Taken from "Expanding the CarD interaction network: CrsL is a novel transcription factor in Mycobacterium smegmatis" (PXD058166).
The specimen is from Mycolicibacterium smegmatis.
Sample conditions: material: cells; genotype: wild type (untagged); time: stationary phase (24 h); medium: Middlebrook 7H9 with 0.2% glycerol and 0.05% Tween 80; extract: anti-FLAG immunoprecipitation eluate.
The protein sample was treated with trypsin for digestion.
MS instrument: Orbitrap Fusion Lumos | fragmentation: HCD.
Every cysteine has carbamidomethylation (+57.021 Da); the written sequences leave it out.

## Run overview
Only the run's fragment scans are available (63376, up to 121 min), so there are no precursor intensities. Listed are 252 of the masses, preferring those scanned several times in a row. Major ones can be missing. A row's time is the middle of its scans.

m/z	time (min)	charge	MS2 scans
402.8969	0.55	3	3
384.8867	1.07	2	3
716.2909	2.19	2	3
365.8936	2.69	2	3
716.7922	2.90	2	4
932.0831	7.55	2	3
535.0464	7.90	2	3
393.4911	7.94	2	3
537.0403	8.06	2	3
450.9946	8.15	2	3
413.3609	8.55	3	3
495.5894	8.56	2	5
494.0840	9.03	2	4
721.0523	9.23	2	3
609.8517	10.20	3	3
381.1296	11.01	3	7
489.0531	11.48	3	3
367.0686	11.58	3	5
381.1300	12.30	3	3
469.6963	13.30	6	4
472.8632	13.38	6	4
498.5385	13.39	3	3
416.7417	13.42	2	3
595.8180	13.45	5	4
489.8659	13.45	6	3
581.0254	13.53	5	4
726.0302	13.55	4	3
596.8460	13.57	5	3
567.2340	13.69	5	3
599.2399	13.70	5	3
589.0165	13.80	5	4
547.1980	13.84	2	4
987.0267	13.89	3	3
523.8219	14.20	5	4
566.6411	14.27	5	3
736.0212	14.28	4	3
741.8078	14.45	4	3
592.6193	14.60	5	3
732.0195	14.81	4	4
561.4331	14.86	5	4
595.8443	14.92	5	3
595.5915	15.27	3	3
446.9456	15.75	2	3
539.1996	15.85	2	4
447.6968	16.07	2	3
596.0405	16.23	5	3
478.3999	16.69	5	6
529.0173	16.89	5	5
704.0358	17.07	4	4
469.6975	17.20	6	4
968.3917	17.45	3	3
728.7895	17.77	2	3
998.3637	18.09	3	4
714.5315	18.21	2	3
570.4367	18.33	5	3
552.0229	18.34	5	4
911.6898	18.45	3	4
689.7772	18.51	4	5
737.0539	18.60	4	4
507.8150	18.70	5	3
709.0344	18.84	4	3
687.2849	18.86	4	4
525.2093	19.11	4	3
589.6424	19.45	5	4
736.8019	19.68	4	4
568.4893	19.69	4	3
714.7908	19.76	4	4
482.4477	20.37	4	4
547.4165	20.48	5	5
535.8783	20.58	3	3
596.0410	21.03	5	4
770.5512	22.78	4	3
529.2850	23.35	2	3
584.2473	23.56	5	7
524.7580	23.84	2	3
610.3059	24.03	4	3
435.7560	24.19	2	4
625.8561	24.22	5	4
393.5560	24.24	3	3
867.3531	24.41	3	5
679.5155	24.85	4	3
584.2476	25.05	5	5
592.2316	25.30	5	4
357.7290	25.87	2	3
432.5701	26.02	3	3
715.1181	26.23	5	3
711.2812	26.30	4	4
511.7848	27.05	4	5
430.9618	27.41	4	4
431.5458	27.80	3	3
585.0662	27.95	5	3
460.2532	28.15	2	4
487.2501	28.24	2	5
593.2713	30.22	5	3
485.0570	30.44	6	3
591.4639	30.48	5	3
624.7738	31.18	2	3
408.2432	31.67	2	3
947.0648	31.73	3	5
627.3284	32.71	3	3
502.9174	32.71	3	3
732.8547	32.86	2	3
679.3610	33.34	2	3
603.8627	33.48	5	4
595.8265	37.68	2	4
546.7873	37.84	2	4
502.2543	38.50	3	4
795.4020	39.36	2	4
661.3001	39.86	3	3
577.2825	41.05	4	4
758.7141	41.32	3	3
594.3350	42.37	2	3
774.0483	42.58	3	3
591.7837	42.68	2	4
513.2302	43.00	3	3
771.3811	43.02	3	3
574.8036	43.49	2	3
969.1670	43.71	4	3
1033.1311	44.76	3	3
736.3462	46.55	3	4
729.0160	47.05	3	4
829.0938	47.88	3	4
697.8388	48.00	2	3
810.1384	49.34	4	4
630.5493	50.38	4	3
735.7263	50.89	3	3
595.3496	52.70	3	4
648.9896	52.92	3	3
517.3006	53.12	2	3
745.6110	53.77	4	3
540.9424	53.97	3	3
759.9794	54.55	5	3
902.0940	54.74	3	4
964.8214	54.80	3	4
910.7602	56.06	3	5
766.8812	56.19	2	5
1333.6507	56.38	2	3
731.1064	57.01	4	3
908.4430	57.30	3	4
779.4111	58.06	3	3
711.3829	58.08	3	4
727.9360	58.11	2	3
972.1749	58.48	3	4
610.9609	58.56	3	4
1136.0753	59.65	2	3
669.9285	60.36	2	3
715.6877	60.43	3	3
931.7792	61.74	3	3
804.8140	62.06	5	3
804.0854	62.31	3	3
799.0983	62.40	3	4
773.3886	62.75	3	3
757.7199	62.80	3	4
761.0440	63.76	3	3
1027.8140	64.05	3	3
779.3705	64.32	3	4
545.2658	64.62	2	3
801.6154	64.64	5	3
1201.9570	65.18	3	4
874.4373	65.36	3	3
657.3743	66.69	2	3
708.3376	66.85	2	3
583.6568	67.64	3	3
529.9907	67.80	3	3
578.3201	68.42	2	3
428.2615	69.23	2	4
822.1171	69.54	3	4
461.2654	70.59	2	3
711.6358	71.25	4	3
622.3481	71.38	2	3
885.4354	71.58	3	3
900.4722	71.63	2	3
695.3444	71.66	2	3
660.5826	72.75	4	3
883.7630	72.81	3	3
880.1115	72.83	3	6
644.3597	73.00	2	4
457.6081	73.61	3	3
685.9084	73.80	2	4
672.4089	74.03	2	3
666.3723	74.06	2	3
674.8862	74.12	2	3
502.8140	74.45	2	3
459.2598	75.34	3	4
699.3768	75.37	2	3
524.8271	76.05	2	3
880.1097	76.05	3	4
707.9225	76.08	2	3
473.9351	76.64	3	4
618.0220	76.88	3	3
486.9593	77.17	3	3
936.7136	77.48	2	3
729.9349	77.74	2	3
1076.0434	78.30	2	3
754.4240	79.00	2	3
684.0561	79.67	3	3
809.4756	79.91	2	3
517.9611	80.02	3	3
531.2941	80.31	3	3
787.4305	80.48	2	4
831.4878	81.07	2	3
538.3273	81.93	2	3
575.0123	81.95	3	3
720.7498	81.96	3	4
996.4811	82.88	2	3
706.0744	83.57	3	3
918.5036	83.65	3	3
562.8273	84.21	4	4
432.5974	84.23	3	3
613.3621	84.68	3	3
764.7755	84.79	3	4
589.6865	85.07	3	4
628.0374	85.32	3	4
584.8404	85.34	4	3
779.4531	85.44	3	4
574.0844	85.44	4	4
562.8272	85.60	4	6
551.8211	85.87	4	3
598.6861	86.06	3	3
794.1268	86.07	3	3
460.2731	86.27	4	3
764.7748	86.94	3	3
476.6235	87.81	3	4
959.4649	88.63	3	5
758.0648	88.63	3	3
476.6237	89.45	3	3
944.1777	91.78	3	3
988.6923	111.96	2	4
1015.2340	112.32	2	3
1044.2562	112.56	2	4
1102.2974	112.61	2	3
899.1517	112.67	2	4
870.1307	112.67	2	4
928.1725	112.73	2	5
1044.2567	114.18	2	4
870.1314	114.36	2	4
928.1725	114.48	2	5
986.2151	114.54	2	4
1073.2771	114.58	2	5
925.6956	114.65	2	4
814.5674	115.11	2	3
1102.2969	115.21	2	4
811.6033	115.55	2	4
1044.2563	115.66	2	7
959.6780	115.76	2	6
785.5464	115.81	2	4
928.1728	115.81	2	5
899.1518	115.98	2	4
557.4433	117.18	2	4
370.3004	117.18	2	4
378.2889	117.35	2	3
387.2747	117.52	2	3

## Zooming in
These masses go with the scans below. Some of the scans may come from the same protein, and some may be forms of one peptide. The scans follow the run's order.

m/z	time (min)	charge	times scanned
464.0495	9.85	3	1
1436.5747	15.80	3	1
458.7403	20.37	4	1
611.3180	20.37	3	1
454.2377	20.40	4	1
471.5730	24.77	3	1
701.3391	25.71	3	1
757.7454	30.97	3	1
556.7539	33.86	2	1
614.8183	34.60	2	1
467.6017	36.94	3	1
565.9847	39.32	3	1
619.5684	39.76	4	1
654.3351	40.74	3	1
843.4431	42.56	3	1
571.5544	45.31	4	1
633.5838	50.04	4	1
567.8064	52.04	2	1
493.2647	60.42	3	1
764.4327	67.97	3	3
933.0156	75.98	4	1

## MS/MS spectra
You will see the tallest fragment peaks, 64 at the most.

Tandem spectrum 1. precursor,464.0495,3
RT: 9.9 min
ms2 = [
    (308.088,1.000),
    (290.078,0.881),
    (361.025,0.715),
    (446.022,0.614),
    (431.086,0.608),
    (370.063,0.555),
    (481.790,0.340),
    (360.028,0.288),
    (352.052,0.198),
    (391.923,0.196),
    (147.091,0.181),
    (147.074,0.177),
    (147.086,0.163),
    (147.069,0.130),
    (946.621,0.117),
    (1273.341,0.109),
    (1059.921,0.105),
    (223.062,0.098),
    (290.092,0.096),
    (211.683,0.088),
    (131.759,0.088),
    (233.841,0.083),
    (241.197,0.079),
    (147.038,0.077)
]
Top hit: no peptide assigned

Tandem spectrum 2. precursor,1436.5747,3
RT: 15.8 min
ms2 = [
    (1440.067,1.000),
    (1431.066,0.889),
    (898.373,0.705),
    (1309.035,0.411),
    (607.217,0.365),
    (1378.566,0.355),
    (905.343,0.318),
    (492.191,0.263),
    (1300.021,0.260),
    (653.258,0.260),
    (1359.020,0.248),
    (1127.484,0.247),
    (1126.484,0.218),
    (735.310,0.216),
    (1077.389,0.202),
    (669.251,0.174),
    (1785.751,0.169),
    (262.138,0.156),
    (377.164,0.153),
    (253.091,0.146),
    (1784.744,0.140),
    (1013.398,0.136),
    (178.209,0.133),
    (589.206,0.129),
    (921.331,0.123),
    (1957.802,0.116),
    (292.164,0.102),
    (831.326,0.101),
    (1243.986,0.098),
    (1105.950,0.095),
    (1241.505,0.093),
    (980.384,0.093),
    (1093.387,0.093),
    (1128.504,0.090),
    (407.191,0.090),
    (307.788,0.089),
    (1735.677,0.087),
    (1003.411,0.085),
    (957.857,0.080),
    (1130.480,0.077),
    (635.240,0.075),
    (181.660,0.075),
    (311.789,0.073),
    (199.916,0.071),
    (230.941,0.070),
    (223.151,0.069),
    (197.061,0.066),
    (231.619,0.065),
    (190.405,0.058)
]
Top hit: no confident match

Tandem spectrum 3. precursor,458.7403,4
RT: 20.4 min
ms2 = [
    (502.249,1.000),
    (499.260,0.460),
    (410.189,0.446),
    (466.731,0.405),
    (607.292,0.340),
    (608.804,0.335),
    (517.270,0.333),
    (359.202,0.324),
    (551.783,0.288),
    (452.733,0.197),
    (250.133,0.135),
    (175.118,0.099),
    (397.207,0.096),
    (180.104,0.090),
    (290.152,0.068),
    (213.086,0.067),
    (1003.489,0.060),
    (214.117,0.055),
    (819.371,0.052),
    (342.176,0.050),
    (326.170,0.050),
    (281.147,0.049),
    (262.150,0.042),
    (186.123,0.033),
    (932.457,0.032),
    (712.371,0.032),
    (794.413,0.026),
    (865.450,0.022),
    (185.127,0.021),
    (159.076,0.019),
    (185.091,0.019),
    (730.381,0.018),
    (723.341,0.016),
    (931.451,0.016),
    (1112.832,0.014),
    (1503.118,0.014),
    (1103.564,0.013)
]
Top hit: ERPSHPDIAVNVGTPSR
Probability: 0.99
Next best: none
From: Decaprenylphosphoryl-5-phosphoribose phosphatase (MSMEG_6402, A0R627)
Peak assignments:
502.249: b(9)^2+
499.260: y(5)-H2O
410.189: b(7)^2+
466.731: b(8)^2+
607.292: b(5)
608.804: b(11)^2+
517.270: y(5)
359.202: y(3)
551.783: b(10)^2+
250.133: y(5)-H2O^2+
175.118: y(1)
397.207: internal PDIA
180.104: y(3)^2+
213.086: internal PD
1003.489: b(9)
214.117: internal VN
819.371: b(7)
342.176: y(3)-NH3
326.170: internal PDI
262.150: y(2)
186.123: internal VN-CO
932.457: b(8)
712.371: y(7)-H2O
185.127: internal IA
159.076: internal GT
185.091: internal PS
730.381: y(7)

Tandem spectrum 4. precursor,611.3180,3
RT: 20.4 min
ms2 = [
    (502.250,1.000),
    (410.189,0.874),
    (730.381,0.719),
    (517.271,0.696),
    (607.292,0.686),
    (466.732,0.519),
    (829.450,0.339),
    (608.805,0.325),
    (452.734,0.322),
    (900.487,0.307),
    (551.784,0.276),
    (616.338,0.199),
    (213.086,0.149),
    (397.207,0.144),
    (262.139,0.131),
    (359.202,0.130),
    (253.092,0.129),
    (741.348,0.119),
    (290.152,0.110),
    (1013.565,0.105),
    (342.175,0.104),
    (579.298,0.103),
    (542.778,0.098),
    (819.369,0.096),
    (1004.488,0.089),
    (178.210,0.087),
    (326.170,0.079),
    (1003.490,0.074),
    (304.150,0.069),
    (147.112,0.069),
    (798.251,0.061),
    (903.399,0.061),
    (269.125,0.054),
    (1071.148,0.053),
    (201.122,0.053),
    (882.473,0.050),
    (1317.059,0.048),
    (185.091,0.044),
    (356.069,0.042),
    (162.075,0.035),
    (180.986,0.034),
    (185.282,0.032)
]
The same neutral mass as scan 3, at another charge and at about the same time. Recurring here: that scan's b(8)^2+, b(9), b(9)^2+, b(10)^2+, b(11)^2+, y(3), y(5) and y(7).
Top hit: ERPSHPDIAVNVGTPSR
Probability: 0.99
Next best: none
From: Decaprenylphosphoryl-5-phosphoribose phosphatase (MSMEG_6402, A0R627)
Peak assignments:
502.250: b(9)^2+
410.189: b(7)^2+
730.381: y(7)
517.271: y(5)
607.292: b(5)
466.732: b(8)^2+
829.450: y(8)
608.805: b(11)^2+
900.487: y(9)
551.784: b(10)^2+
616.338: y(6)
213.086: internal PD
397.207: internal PDIA
359.202: y(3)
1013.565: y(10)
342.175: y(3)-NH3
579.298: a(5)
542.778: b(10)-H2O^2+
819.369: b(7)
1004.488: b(9) isotope
326.170: internal PDI
1003.490: b(9)
304.150: b(5)^2+
269.125: b(2)-NH3
882.473: y(9)-H2O
185.091: internal PS

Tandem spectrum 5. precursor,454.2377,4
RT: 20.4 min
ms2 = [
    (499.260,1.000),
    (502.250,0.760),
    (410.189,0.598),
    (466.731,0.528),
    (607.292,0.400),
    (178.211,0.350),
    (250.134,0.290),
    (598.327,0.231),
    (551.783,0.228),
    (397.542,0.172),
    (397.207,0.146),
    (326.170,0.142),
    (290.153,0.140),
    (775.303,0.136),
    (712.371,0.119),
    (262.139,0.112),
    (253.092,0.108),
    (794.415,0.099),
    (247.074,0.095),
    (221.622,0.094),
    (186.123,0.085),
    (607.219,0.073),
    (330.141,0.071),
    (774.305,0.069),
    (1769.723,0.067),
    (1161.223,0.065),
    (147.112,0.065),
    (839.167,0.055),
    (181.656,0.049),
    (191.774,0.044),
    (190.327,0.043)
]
Top hit: ERPSHPDIAVNVGTPS(-h2o)R
Probability: 0.45
Next best: ERPSHPDIAVNVGT(-h2o)PSR (confidence 0.40); anything else (confidence 0.15)
Same sequence; the site is what is uncertain.
From: Decaprenylphosphoryl-5-phosphoribose phosphatase (MSMEG_6402, A0R627)
Peak assignments (first sequence):
499.260: y(5)
502.250: b(9)^2+
410.189: b(7)^2+
466.731: b(8)^2+
607.292: b(5)
250.134: y(5)^2+
598.327: y(6)
551.783: b(10)^2+
397.207: internal PDIA
326.170: internal PDI
712.371: y(7)
794.415: y(8)-NH3
221.622: y(4)^2+

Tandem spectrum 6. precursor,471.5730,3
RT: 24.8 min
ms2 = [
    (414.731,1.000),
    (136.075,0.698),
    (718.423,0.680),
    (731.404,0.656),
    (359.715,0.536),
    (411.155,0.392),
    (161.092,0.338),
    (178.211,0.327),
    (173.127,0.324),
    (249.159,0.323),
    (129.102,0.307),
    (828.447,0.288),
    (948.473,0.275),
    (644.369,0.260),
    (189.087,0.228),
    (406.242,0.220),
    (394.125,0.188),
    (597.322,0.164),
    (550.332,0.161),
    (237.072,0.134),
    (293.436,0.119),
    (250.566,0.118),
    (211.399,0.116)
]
Top hit: TSLYDDPAFQKK
Probability: 0.90
Next best: none
From: Sugar-binding lipoprotein LpqY (lpqY, I7FRI8)
Peak assignments:
136.075: imm(Y)
718.423: y(6)
359.715: y(6)^2+
161.092: a(2)
129.102: y(1)-H2O
948.473: y(8)
189.087: b(2)
394.125: internal YDD
550.332: y(4)

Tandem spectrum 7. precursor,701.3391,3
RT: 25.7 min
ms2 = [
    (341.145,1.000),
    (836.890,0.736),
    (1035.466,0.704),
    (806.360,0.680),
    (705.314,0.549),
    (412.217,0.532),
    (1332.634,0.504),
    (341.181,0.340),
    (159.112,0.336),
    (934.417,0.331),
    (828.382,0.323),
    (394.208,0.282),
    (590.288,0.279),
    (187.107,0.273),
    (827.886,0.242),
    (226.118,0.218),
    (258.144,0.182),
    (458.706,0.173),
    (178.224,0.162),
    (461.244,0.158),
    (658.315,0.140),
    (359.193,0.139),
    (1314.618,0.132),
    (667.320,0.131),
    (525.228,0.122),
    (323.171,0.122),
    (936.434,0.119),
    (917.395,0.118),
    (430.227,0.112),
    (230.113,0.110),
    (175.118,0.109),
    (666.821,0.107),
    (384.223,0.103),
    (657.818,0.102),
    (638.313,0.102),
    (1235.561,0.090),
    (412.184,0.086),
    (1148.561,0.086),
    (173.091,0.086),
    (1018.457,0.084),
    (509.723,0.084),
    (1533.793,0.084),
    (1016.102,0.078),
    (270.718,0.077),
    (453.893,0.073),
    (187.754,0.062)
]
Top hit: SVATAPGADPSITQTDENTAR
Probability: 0.99
Next best: none
From: Sugar-binding lipoprotein LpqY (lpqY, I7FRI8)
Peak assignments:
341.145: internal PGAD
836.890: y(16)^2+
1035.466: y(9)
806.360: y(7)
705.314: y(6)
412.217: b(5)-H2O
1332.634: y(12)
341.181: b(4)-H2O
159.112: a(2)
934.417: y(8)
828.382: y(16)-NH3^2+
590.288: y(5)
187.107: b(2)
827.886: y(16)-H2O^2+
226.118: internal APG
258.144: b(3)
458.706: y(8)-H2O^2+
461.244: y(4)
658.315: y(12)-H2O^2+ isotope
359.193: b(4)
1314.618: y(12)-H2O
667.320: y(12)^2+ isotope
525.228: internal PGADPS
936.434: b(11)-H2O
917.395: y(8)-NH3
430.227: b(5)
230.113: internal TQ
175.118: y(1)
666.821: y(12)^2+
657.818: y(12)-H2O^2+
173.091: internal AT
509.723: y(9)-NH3^2+

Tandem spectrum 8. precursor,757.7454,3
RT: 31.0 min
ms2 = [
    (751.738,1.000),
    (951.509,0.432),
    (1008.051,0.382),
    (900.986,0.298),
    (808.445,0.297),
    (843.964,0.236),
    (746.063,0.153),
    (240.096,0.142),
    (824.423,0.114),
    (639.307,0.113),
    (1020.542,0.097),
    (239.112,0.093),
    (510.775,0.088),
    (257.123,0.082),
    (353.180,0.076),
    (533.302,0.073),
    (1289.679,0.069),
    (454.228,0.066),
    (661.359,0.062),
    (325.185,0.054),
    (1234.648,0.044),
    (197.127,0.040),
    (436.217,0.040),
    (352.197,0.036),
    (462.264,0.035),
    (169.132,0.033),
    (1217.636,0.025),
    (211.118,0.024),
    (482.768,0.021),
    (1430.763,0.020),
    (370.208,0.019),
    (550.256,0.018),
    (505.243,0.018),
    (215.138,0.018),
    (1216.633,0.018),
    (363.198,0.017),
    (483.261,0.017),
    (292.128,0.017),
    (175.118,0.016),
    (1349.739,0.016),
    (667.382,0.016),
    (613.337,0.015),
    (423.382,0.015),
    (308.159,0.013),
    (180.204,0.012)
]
Top hit: QQLTNAAVRPATPVYQAVSTR
Probability: 0.99
Next best: none
From: Sugar-binding lipoprotein LpqY (lpqY, I7FRI8)
Peak assignments:
751.738: parent-H2O^3+
951.509: y(18)^2+
1008.051: y(19)^2+
900.986: y(17)^2+
808.445: y(15)^2+
843.964: y(16)^2+
240.096: b(2)-NH3
824.423: y(7)
639.307: b(6)-NH3
1020.542: y(9)
239.112: b(2)-H2O
510.775: y(9)^2+
257.123: b(2)
353.180: b(3)-NH3
533.302: y(5)
1289.679: y(12)
454.228: b(4)-NH3
661.359: y(6)
1234.648: b(12)-NH3
197.127: internal PV
352.197: b(3)-H2O
462.264: y(4)
169.132: internal PV-CO
482.768: b(9)-H2O^2+
1430.763: b(14)-NH3
370.208: b(3)
215.138: internal LT
363.198: y(3)
483.261: b(9)-NH3^2+
292.128: internal YQ
175.118: y(1)

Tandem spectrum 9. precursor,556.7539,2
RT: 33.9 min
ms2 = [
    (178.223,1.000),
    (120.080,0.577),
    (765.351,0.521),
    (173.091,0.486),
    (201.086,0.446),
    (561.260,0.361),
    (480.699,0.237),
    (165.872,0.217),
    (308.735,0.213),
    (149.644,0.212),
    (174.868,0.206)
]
Top hit: AEFGFAEDAR
Probability: 0.90
Next best: none
From: UDP-N-acetylglucosamine--N-acetylmuramyl-(pentapeptide) pyrophosphoryl-undecaprenol N-acetylglucosamine transferase (murG, A0R016)
Peak assignments:
120.080: imm(F)
765.351: y(7)
173.091: a(2)
201.086: b(2)
561.260: y(5)

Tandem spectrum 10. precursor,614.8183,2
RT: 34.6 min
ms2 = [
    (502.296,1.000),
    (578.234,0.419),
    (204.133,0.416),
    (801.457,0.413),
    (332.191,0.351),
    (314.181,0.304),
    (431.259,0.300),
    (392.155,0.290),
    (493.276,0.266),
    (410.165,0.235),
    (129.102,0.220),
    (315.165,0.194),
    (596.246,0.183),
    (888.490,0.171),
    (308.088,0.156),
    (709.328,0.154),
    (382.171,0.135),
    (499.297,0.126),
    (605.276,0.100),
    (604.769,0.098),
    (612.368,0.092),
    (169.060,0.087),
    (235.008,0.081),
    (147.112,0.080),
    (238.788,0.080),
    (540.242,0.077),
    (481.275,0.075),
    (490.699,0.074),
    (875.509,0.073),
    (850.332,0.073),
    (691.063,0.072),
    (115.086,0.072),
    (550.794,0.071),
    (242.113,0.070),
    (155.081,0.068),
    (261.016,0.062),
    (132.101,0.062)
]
Top hit: EGGPSWIAVQGK
Probability: 0.99
Next best: none
From: Sugar-binding lipoprotein LpqY (lpqY, I7FRI8)
Peak assignments:
502.296: y(5)
204.133: y(2)
801.457: y(7)
332.191: y(3)
314.181: y(3)-H2O
431.259: y(4)
493.276: y(9)^2+
410.165: b(5)-H2O
129.102: y(1)-H2O
315.165: y(3)-NH3
596.246: b(6)-H2O
888.490: y(8)
709.328: b(7)-H2O
169.060: b(2)-H2O
147.112: y(1)
242.113: internal GPS
155.081: internal GP

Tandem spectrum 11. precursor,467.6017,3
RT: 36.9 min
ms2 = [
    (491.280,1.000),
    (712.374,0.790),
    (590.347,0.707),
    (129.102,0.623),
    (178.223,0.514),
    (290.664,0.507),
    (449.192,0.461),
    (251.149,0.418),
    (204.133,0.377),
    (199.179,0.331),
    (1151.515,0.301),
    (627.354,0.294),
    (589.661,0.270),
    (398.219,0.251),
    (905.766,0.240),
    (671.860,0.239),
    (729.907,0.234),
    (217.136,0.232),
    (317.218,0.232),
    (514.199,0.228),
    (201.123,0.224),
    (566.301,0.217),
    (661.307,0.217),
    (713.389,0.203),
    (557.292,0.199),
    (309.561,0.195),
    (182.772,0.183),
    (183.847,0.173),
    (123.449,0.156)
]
Top hit: HLFVTGGVVSSLGK
Probability: 0.99
Next best: none
From: CTP synthase (pyrG, A0QYQ7)
Peak assignments:
491.280: y(5)
712.374: b(7)
590.347: y(6)
129.102: y(1)-H2O
290.664: b(5)-H2O^2+
251.149: b(2)
204.133: y(2)
398.219: b(3)
317.218: y(3)
201.123: internal VT

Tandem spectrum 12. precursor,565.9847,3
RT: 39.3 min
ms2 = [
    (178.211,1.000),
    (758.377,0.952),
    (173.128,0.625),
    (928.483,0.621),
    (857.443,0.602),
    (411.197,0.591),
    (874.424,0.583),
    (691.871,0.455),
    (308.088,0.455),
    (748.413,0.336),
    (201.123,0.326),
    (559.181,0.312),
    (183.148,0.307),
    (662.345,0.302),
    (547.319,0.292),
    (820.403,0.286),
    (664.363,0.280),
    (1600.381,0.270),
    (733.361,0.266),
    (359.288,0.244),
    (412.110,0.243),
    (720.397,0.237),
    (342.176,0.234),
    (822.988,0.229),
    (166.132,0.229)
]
Top hit: VTLGGLNLAVASTSQHK
Probability: 0.90
Next best: none
From: Sugar-binding lipoprotein LpqY (lpqY, I7FRI8)
Peak assignments:
758.377: y(7)
173.128: a(2)
928.483: y(9)
857.443: y(8)
691.871: y(14)^2+
748.413: y(15)^2+
201.123: b(2)
342.176: internal GGLN

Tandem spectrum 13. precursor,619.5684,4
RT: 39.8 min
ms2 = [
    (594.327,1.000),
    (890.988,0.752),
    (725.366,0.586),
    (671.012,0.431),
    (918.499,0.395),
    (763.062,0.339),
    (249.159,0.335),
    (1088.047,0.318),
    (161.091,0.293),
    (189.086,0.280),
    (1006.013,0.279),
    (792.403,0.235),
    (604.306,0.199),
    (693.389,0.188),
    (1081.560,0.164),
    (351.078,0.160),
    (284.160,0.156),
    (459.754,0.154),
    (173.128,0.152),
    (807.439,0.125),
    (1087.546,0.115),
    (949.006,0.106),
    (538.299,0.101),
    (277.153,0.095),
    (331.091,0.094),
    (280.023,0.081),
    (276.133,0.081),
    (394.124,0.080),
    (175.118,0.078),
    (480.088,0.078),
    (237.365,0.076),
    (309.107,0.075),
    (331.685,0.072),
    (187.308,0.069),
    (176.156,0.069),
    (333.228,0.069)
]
Top hit: TSLYDDPAFQKKYPQYEIIR
Probability: 0.90
Next best: none
From: Sugar-binding lipoprotein LpqY (lpqY, I7FRI8)
Peak assignments:
594.327: y(14)^3+
890.988: y(14)^2+
725.366: y(17)^3+
671.012: y(16)^3+
918.499: y(7)
763.062: y(18)^3+
249.159: internal LY-CO
161.091: a(2)
189.086: b(2)
1006.013: y(16)^2+
693.389: y(5)
1081.560: y(8)
284.160: b(3)-H2O
459.754: y(7)^2+
1087.546: y(17)^2+
538.299: y(12)^3+
277.153: internal LY
276.133: internal FQ
394.124: internal YDD
175.118: y(1)

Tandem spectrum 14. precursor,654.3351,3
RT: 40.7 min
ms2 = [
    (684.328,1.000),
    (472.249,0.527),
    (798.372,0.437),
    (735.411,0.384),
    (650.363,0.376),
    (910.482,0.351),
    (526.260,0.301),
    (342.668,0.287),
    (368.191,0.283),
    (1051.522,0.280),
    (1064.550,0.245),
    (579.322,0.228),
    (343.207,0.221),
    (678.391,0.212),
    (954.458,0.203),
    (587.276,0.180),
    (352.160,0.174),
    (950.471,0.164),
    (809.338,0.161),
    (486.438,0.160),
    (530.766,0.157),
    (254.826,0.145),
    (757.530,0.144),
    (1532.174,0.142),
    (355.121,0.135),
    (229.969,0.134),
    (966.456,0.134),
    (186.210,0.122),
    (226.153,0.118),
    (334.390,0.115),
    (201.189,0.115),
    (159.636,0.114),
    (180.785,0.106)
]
Top hit: KVFGFAPYPGVNPDEPAR
Probability: 0.99
Next best: none
From: Sugar-binding lipoprotein LpqY (lpqY, I7FRI8)
Peak assignments:
684.328: y(6)
472.249: y(4)
798.372: y(7)
650.363: b(6)
910.482: b(8)
526.260: y(10)^2+
342.668: y(6)^2+
368.191: internal PGVN
1064.550: b(10)
579.322: b(5)
343.207: y(3)
954.458: y(9)
587.276: y(5)

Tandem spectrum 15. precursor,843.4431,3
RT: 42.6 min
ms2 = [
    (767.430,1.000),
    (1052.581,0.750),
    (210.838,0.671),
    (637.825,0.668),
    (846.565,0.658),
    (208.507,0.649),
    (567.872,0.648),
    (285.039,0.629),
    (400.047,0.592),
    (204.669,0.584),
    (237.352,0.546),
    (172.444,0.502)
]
Top hit: FLDRNLSGSANVTTGQVYSSVIAK with an M+1 precursor
Probability: 0.60
Next best: anything else (confidence 0.40)
From: CTP synthase (pyrG, A0QYQ7), if the peptide is right
Peak assignments:
767.430: y(7)
637.825: b(12)^2+

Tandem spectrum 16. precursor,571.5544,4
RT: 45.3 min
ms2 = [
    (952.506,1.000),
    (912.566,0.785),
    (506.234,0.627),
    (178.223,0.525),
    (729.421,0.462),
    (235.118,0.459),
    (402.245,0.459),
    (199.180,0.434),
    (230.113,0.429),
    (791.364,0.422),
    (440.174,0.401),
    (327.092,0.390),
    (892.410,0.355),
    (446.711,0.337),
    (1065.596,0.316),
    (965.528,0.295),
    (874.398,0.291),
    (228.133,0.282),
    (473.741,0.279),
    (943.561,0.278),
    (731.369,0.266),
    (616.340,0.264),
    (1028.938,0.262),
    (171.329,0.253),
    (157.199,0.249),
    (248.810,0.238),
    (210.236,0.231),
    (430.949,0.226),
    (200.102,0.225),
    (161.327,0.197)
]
Top hit: RGEYLGDTVQVIPHITDEIK
Probability: 0.90
Next best: none
From: CTP synthase (pyrG, A0QYQ7)
Peak assignments:
952.506: y(8)
506.234: b(4)
791.364: b(7)
892.410: b(8)
446.711: b(8)^2+
1065.596: y(9)
874.398: b(8)-H2O

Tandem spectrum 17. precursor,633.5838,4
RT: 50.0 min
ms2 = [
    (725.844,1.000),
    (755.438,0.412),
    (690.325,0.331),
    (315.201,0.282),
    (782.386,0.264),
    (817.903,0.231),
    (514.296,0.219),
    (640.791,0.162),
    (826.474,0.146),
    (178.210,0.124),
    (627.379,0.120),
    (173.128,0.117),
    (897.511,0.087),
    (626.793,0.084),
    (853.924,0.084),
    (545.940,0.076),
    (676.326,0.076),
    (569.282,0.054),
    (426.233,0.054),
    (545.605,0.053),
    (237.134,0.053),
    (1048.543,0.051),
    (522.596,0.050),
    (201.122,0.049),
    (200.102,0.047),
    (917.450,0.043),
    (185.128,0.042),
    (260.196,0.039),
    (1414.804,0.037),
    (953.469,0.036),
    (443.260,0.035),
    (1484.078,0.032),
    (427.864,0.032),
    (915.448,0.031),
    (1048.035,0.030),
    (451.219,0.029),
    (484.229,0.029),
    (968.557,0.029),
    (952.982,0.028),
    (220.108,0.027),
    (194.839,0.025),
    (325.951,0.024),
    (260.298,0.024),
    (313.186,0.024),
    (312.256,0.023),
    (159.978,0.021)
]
Top hit: ALSHFGEHSAGWVALAAAGALAQPAK
Probability: 0.99
Next best: none
From: Decaprenylphosphoryl-5-phosphoribose phosphatase (MSMEG_6402, A0R627)
Peak assignments:
725.844: b(14)^2+
755.438: y(8)
690.325: b(13)^2+
315.201: y(3)
782.386: b(15)^2+
817.903: b(16)^2+
514.296: y(5)
640.791: b(12)^2+
826.474: y(9)
627.379: y(6)
897.511: y(10)
545.940: b(16)^3+ isotope
569.282: b(17)^3+
426.233: y(4)-NH3
545.605: b(16)^3+
201.122: y(2)-NH3
200.102: internal AQ
917.450: b(19)^2+
185.128: b(2)
443.260: y(4)
484.229: b(14)^3+
968.557: y(11)
313.186: internal LAQ

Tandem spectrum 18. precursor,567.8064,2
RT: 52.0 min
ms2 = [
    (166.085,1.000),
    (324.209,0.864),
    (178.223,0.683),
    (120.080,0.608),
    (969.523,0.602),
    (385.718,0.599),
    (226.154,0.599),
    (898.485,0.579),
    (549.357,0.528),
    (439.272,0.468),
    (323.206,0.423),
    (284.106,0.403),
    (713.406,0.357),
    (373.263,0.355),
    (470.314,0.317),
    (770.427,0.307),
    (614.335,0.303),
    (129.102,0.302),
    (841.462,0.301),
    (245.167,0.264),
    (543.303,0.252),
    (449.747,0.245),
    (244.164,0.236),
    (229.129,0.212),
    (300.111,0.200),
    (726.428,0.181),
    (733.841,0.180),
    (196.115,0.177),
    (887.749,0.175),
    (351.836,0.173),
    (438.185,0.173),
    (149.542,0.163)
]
Top hit: RSWLAVGAGAF
Probability: 0.99
Next best: none
From: Decaprenylphosphoryl-5-phosphoribose phosphatase (MSMEG_6402, A0R627)
Peak assignments:
166.085: y(1)
120.080: imm(F)
969.523: b(10)
385.718: b(7)^2+
898.485: b(9)
713.406: b(6)
770.427: b(7)
614.335: b(5)
841.462: b(8)
543.303: b(4)
449.747: b(9)^2+

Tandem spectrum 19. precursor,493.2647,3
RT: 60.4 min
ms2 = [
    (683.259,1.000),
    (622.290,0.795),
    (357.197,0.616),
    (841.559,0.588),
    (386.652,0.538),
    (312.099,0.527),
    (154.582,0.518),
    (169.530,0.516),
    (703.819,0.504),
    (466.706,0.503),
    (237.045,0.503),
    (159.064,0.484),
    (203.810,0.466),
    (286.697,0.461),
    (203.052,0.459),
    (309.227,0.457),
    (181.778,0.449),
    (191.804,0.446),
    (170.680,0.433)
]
Top hit: no confident match

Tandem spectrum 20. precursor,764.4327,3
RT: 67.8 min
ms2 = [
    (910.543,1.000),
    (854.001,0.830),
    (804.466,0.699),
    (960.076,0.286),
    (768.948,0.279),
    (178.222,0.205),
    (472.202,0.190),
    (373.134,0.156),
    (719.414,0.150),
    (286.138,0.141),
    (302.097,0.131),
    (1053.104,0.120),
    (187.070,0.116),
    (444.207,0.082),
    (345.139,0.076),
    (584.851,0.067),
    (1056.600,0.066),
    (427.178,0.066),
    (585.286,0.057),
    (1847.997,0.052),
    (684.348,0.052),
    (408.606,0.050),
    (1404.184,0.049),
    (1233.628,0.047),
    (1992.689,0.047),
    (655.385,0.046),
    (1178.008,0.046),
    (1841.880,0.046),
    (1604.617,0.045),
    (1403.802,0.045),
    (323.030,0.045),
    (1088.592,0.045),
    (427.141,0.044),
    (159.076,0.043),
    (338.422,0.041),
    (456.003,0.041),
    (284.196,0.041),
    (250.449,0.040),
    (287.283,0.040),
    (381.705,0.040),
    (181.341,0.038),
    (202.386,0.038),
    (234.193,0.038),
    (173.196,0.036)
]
Top hit: GEDAVLVAVQAALAGRPGVLTGAR
Probability: 0.90
Next best: none
From: Decaprenylphosphoryl-5-phosphoribose phosphatase (MSMEG_6402, A0R627)
Peak assignments:
910.543: y(19)^2+
854.001: y(18)^2+
804.466: y(17)^2+
960.076: y(20)^2+
768.948: y(16)^2+
472.202: b(5)
373.134: b(4)
719.414: y(15)^2+
286.138: internal DAV
302.097: b(3)
1053.104: y(22)^2+
187.070: b(2)
444.207: a(5)
345.139: a(4)
585.286: b(6)
684.348: b(7)
655.385: y(14)^2+
159.076: a(2)
284.196: internal AVL

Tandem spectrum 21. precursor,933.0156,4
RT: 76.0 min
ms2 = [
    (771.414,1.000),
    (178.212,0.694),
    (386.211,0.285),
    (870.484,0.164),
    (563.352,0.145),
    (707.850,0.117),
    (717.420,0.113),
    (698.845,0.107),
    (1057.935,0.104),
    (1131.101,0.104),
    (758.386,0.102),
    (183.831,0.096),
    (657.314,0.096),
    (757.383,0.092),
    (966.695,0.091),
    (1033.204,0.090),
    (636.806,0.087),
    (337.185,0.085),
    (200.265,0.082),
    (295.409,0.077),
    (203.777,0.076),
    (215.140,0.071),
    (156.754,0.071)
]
Top hit: LSFPSAHATSTTAAAVLLAQTTGVPAPALLVPPMALSR
Probability: 0.60
Next best: anything else (confidence 0.40)
From: Decaprenylphosphoryl-5-phosphoribose phosphatase (MSMEG_6402, A0R627), if the peptide is right
Peak assignments:
771.414: y(7)
386.211: y(7)^2+
870.484: y(8)
563.352: internal PAPALL
707.850: b(15)^2+
698.845: b(15)-H2O^2+
757.383: b(16)^2+
636.806: b(13)^2+
337.185: internal PAPA

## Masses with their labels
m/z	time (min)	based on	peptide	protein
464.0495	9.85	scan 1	unlabelled	-
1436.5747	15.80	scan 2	unlabelled	-
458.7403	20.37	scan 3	ERPSHPDIAVNVGTPSR	MSMEG_6402
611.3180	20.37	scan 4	ERPSHPDIAVNVGTPSR	MSMEG_6402
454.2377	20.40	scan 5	ERPSHPDIAVNVGTPS(-h2o)R (site uncertain)	MSMEG_6402
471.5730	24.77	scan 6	TSLYDDPAFQKK	lpqY
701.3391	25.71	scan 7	SVATAPGADPSITQTDENTAR	lpqY
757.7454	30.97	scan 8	QQLTNAAVRPATPVYQAVSTR	lpqY
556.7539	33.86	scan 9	AEFGFAEDAR	murG
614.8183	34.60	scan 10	EGGPSWIAVQGK	lpqY
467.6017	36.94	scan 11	HLFVTGGVVSSLGK	pyrG
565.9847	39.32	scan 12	VTLGGLNLAVASTSQHK	lpqY
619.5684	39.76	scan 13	TSLYDDPAFQKKYPQYEIIR	lpqY
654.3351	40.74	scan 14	KVFGFAPYPGVNPDEPAR	lpqY
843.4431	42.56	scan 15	FLDRNLSGSANVTTGQVYSSVIAK with an M+1 precursor (uncertain)	pyrG, if the peptide is right
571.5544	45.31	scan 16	RGEYLGDTVQVIPHITDEIK	pyrG
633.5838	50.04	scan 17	ALSHFGEHSAGWVALAAAGALAQPAK	MSMEG_6402
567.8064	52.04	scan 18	RSWLAVGAGAF	MSMEG_6402
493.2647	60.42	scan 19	unlabelled	-
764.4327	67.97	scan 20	GEDAVLVAVQAALAGRPGVLTGAR	MSMEG_6402
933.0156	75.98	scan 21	LSFPSAHATSTTAAAVLLAQTTGVPAPALLVPPMALSR (uncertain)	MSMEG_6402, if the peptide is right

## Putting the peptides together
- Scans 3, 4, 5, 17, 18 and 20: 4 peptides of Decaprenylphosphoryl-5-phosphoribose phosphatase (MSMEG_6402, A0R627). These scans cover residues 7-56, 58-68 and 84-100 of its 180 residues. Scan 21 may belong here too.
- Scans 6, 7, 8, 10, 12, 13 and 14: 7 peptides of Sugar-binding lipoprotein LpqY (lpqY, I7FRI8). These scans cover residues 185-196, 245-265, 332-366 and 396-436 of its 471 residues.
- Scans 11 and 16: 2 peptides of CTP synthase (pyrG, A0QYQ7). These scans cover residues 14-27 and 114-133 of its 590 residues. Scan 15 may belong here too.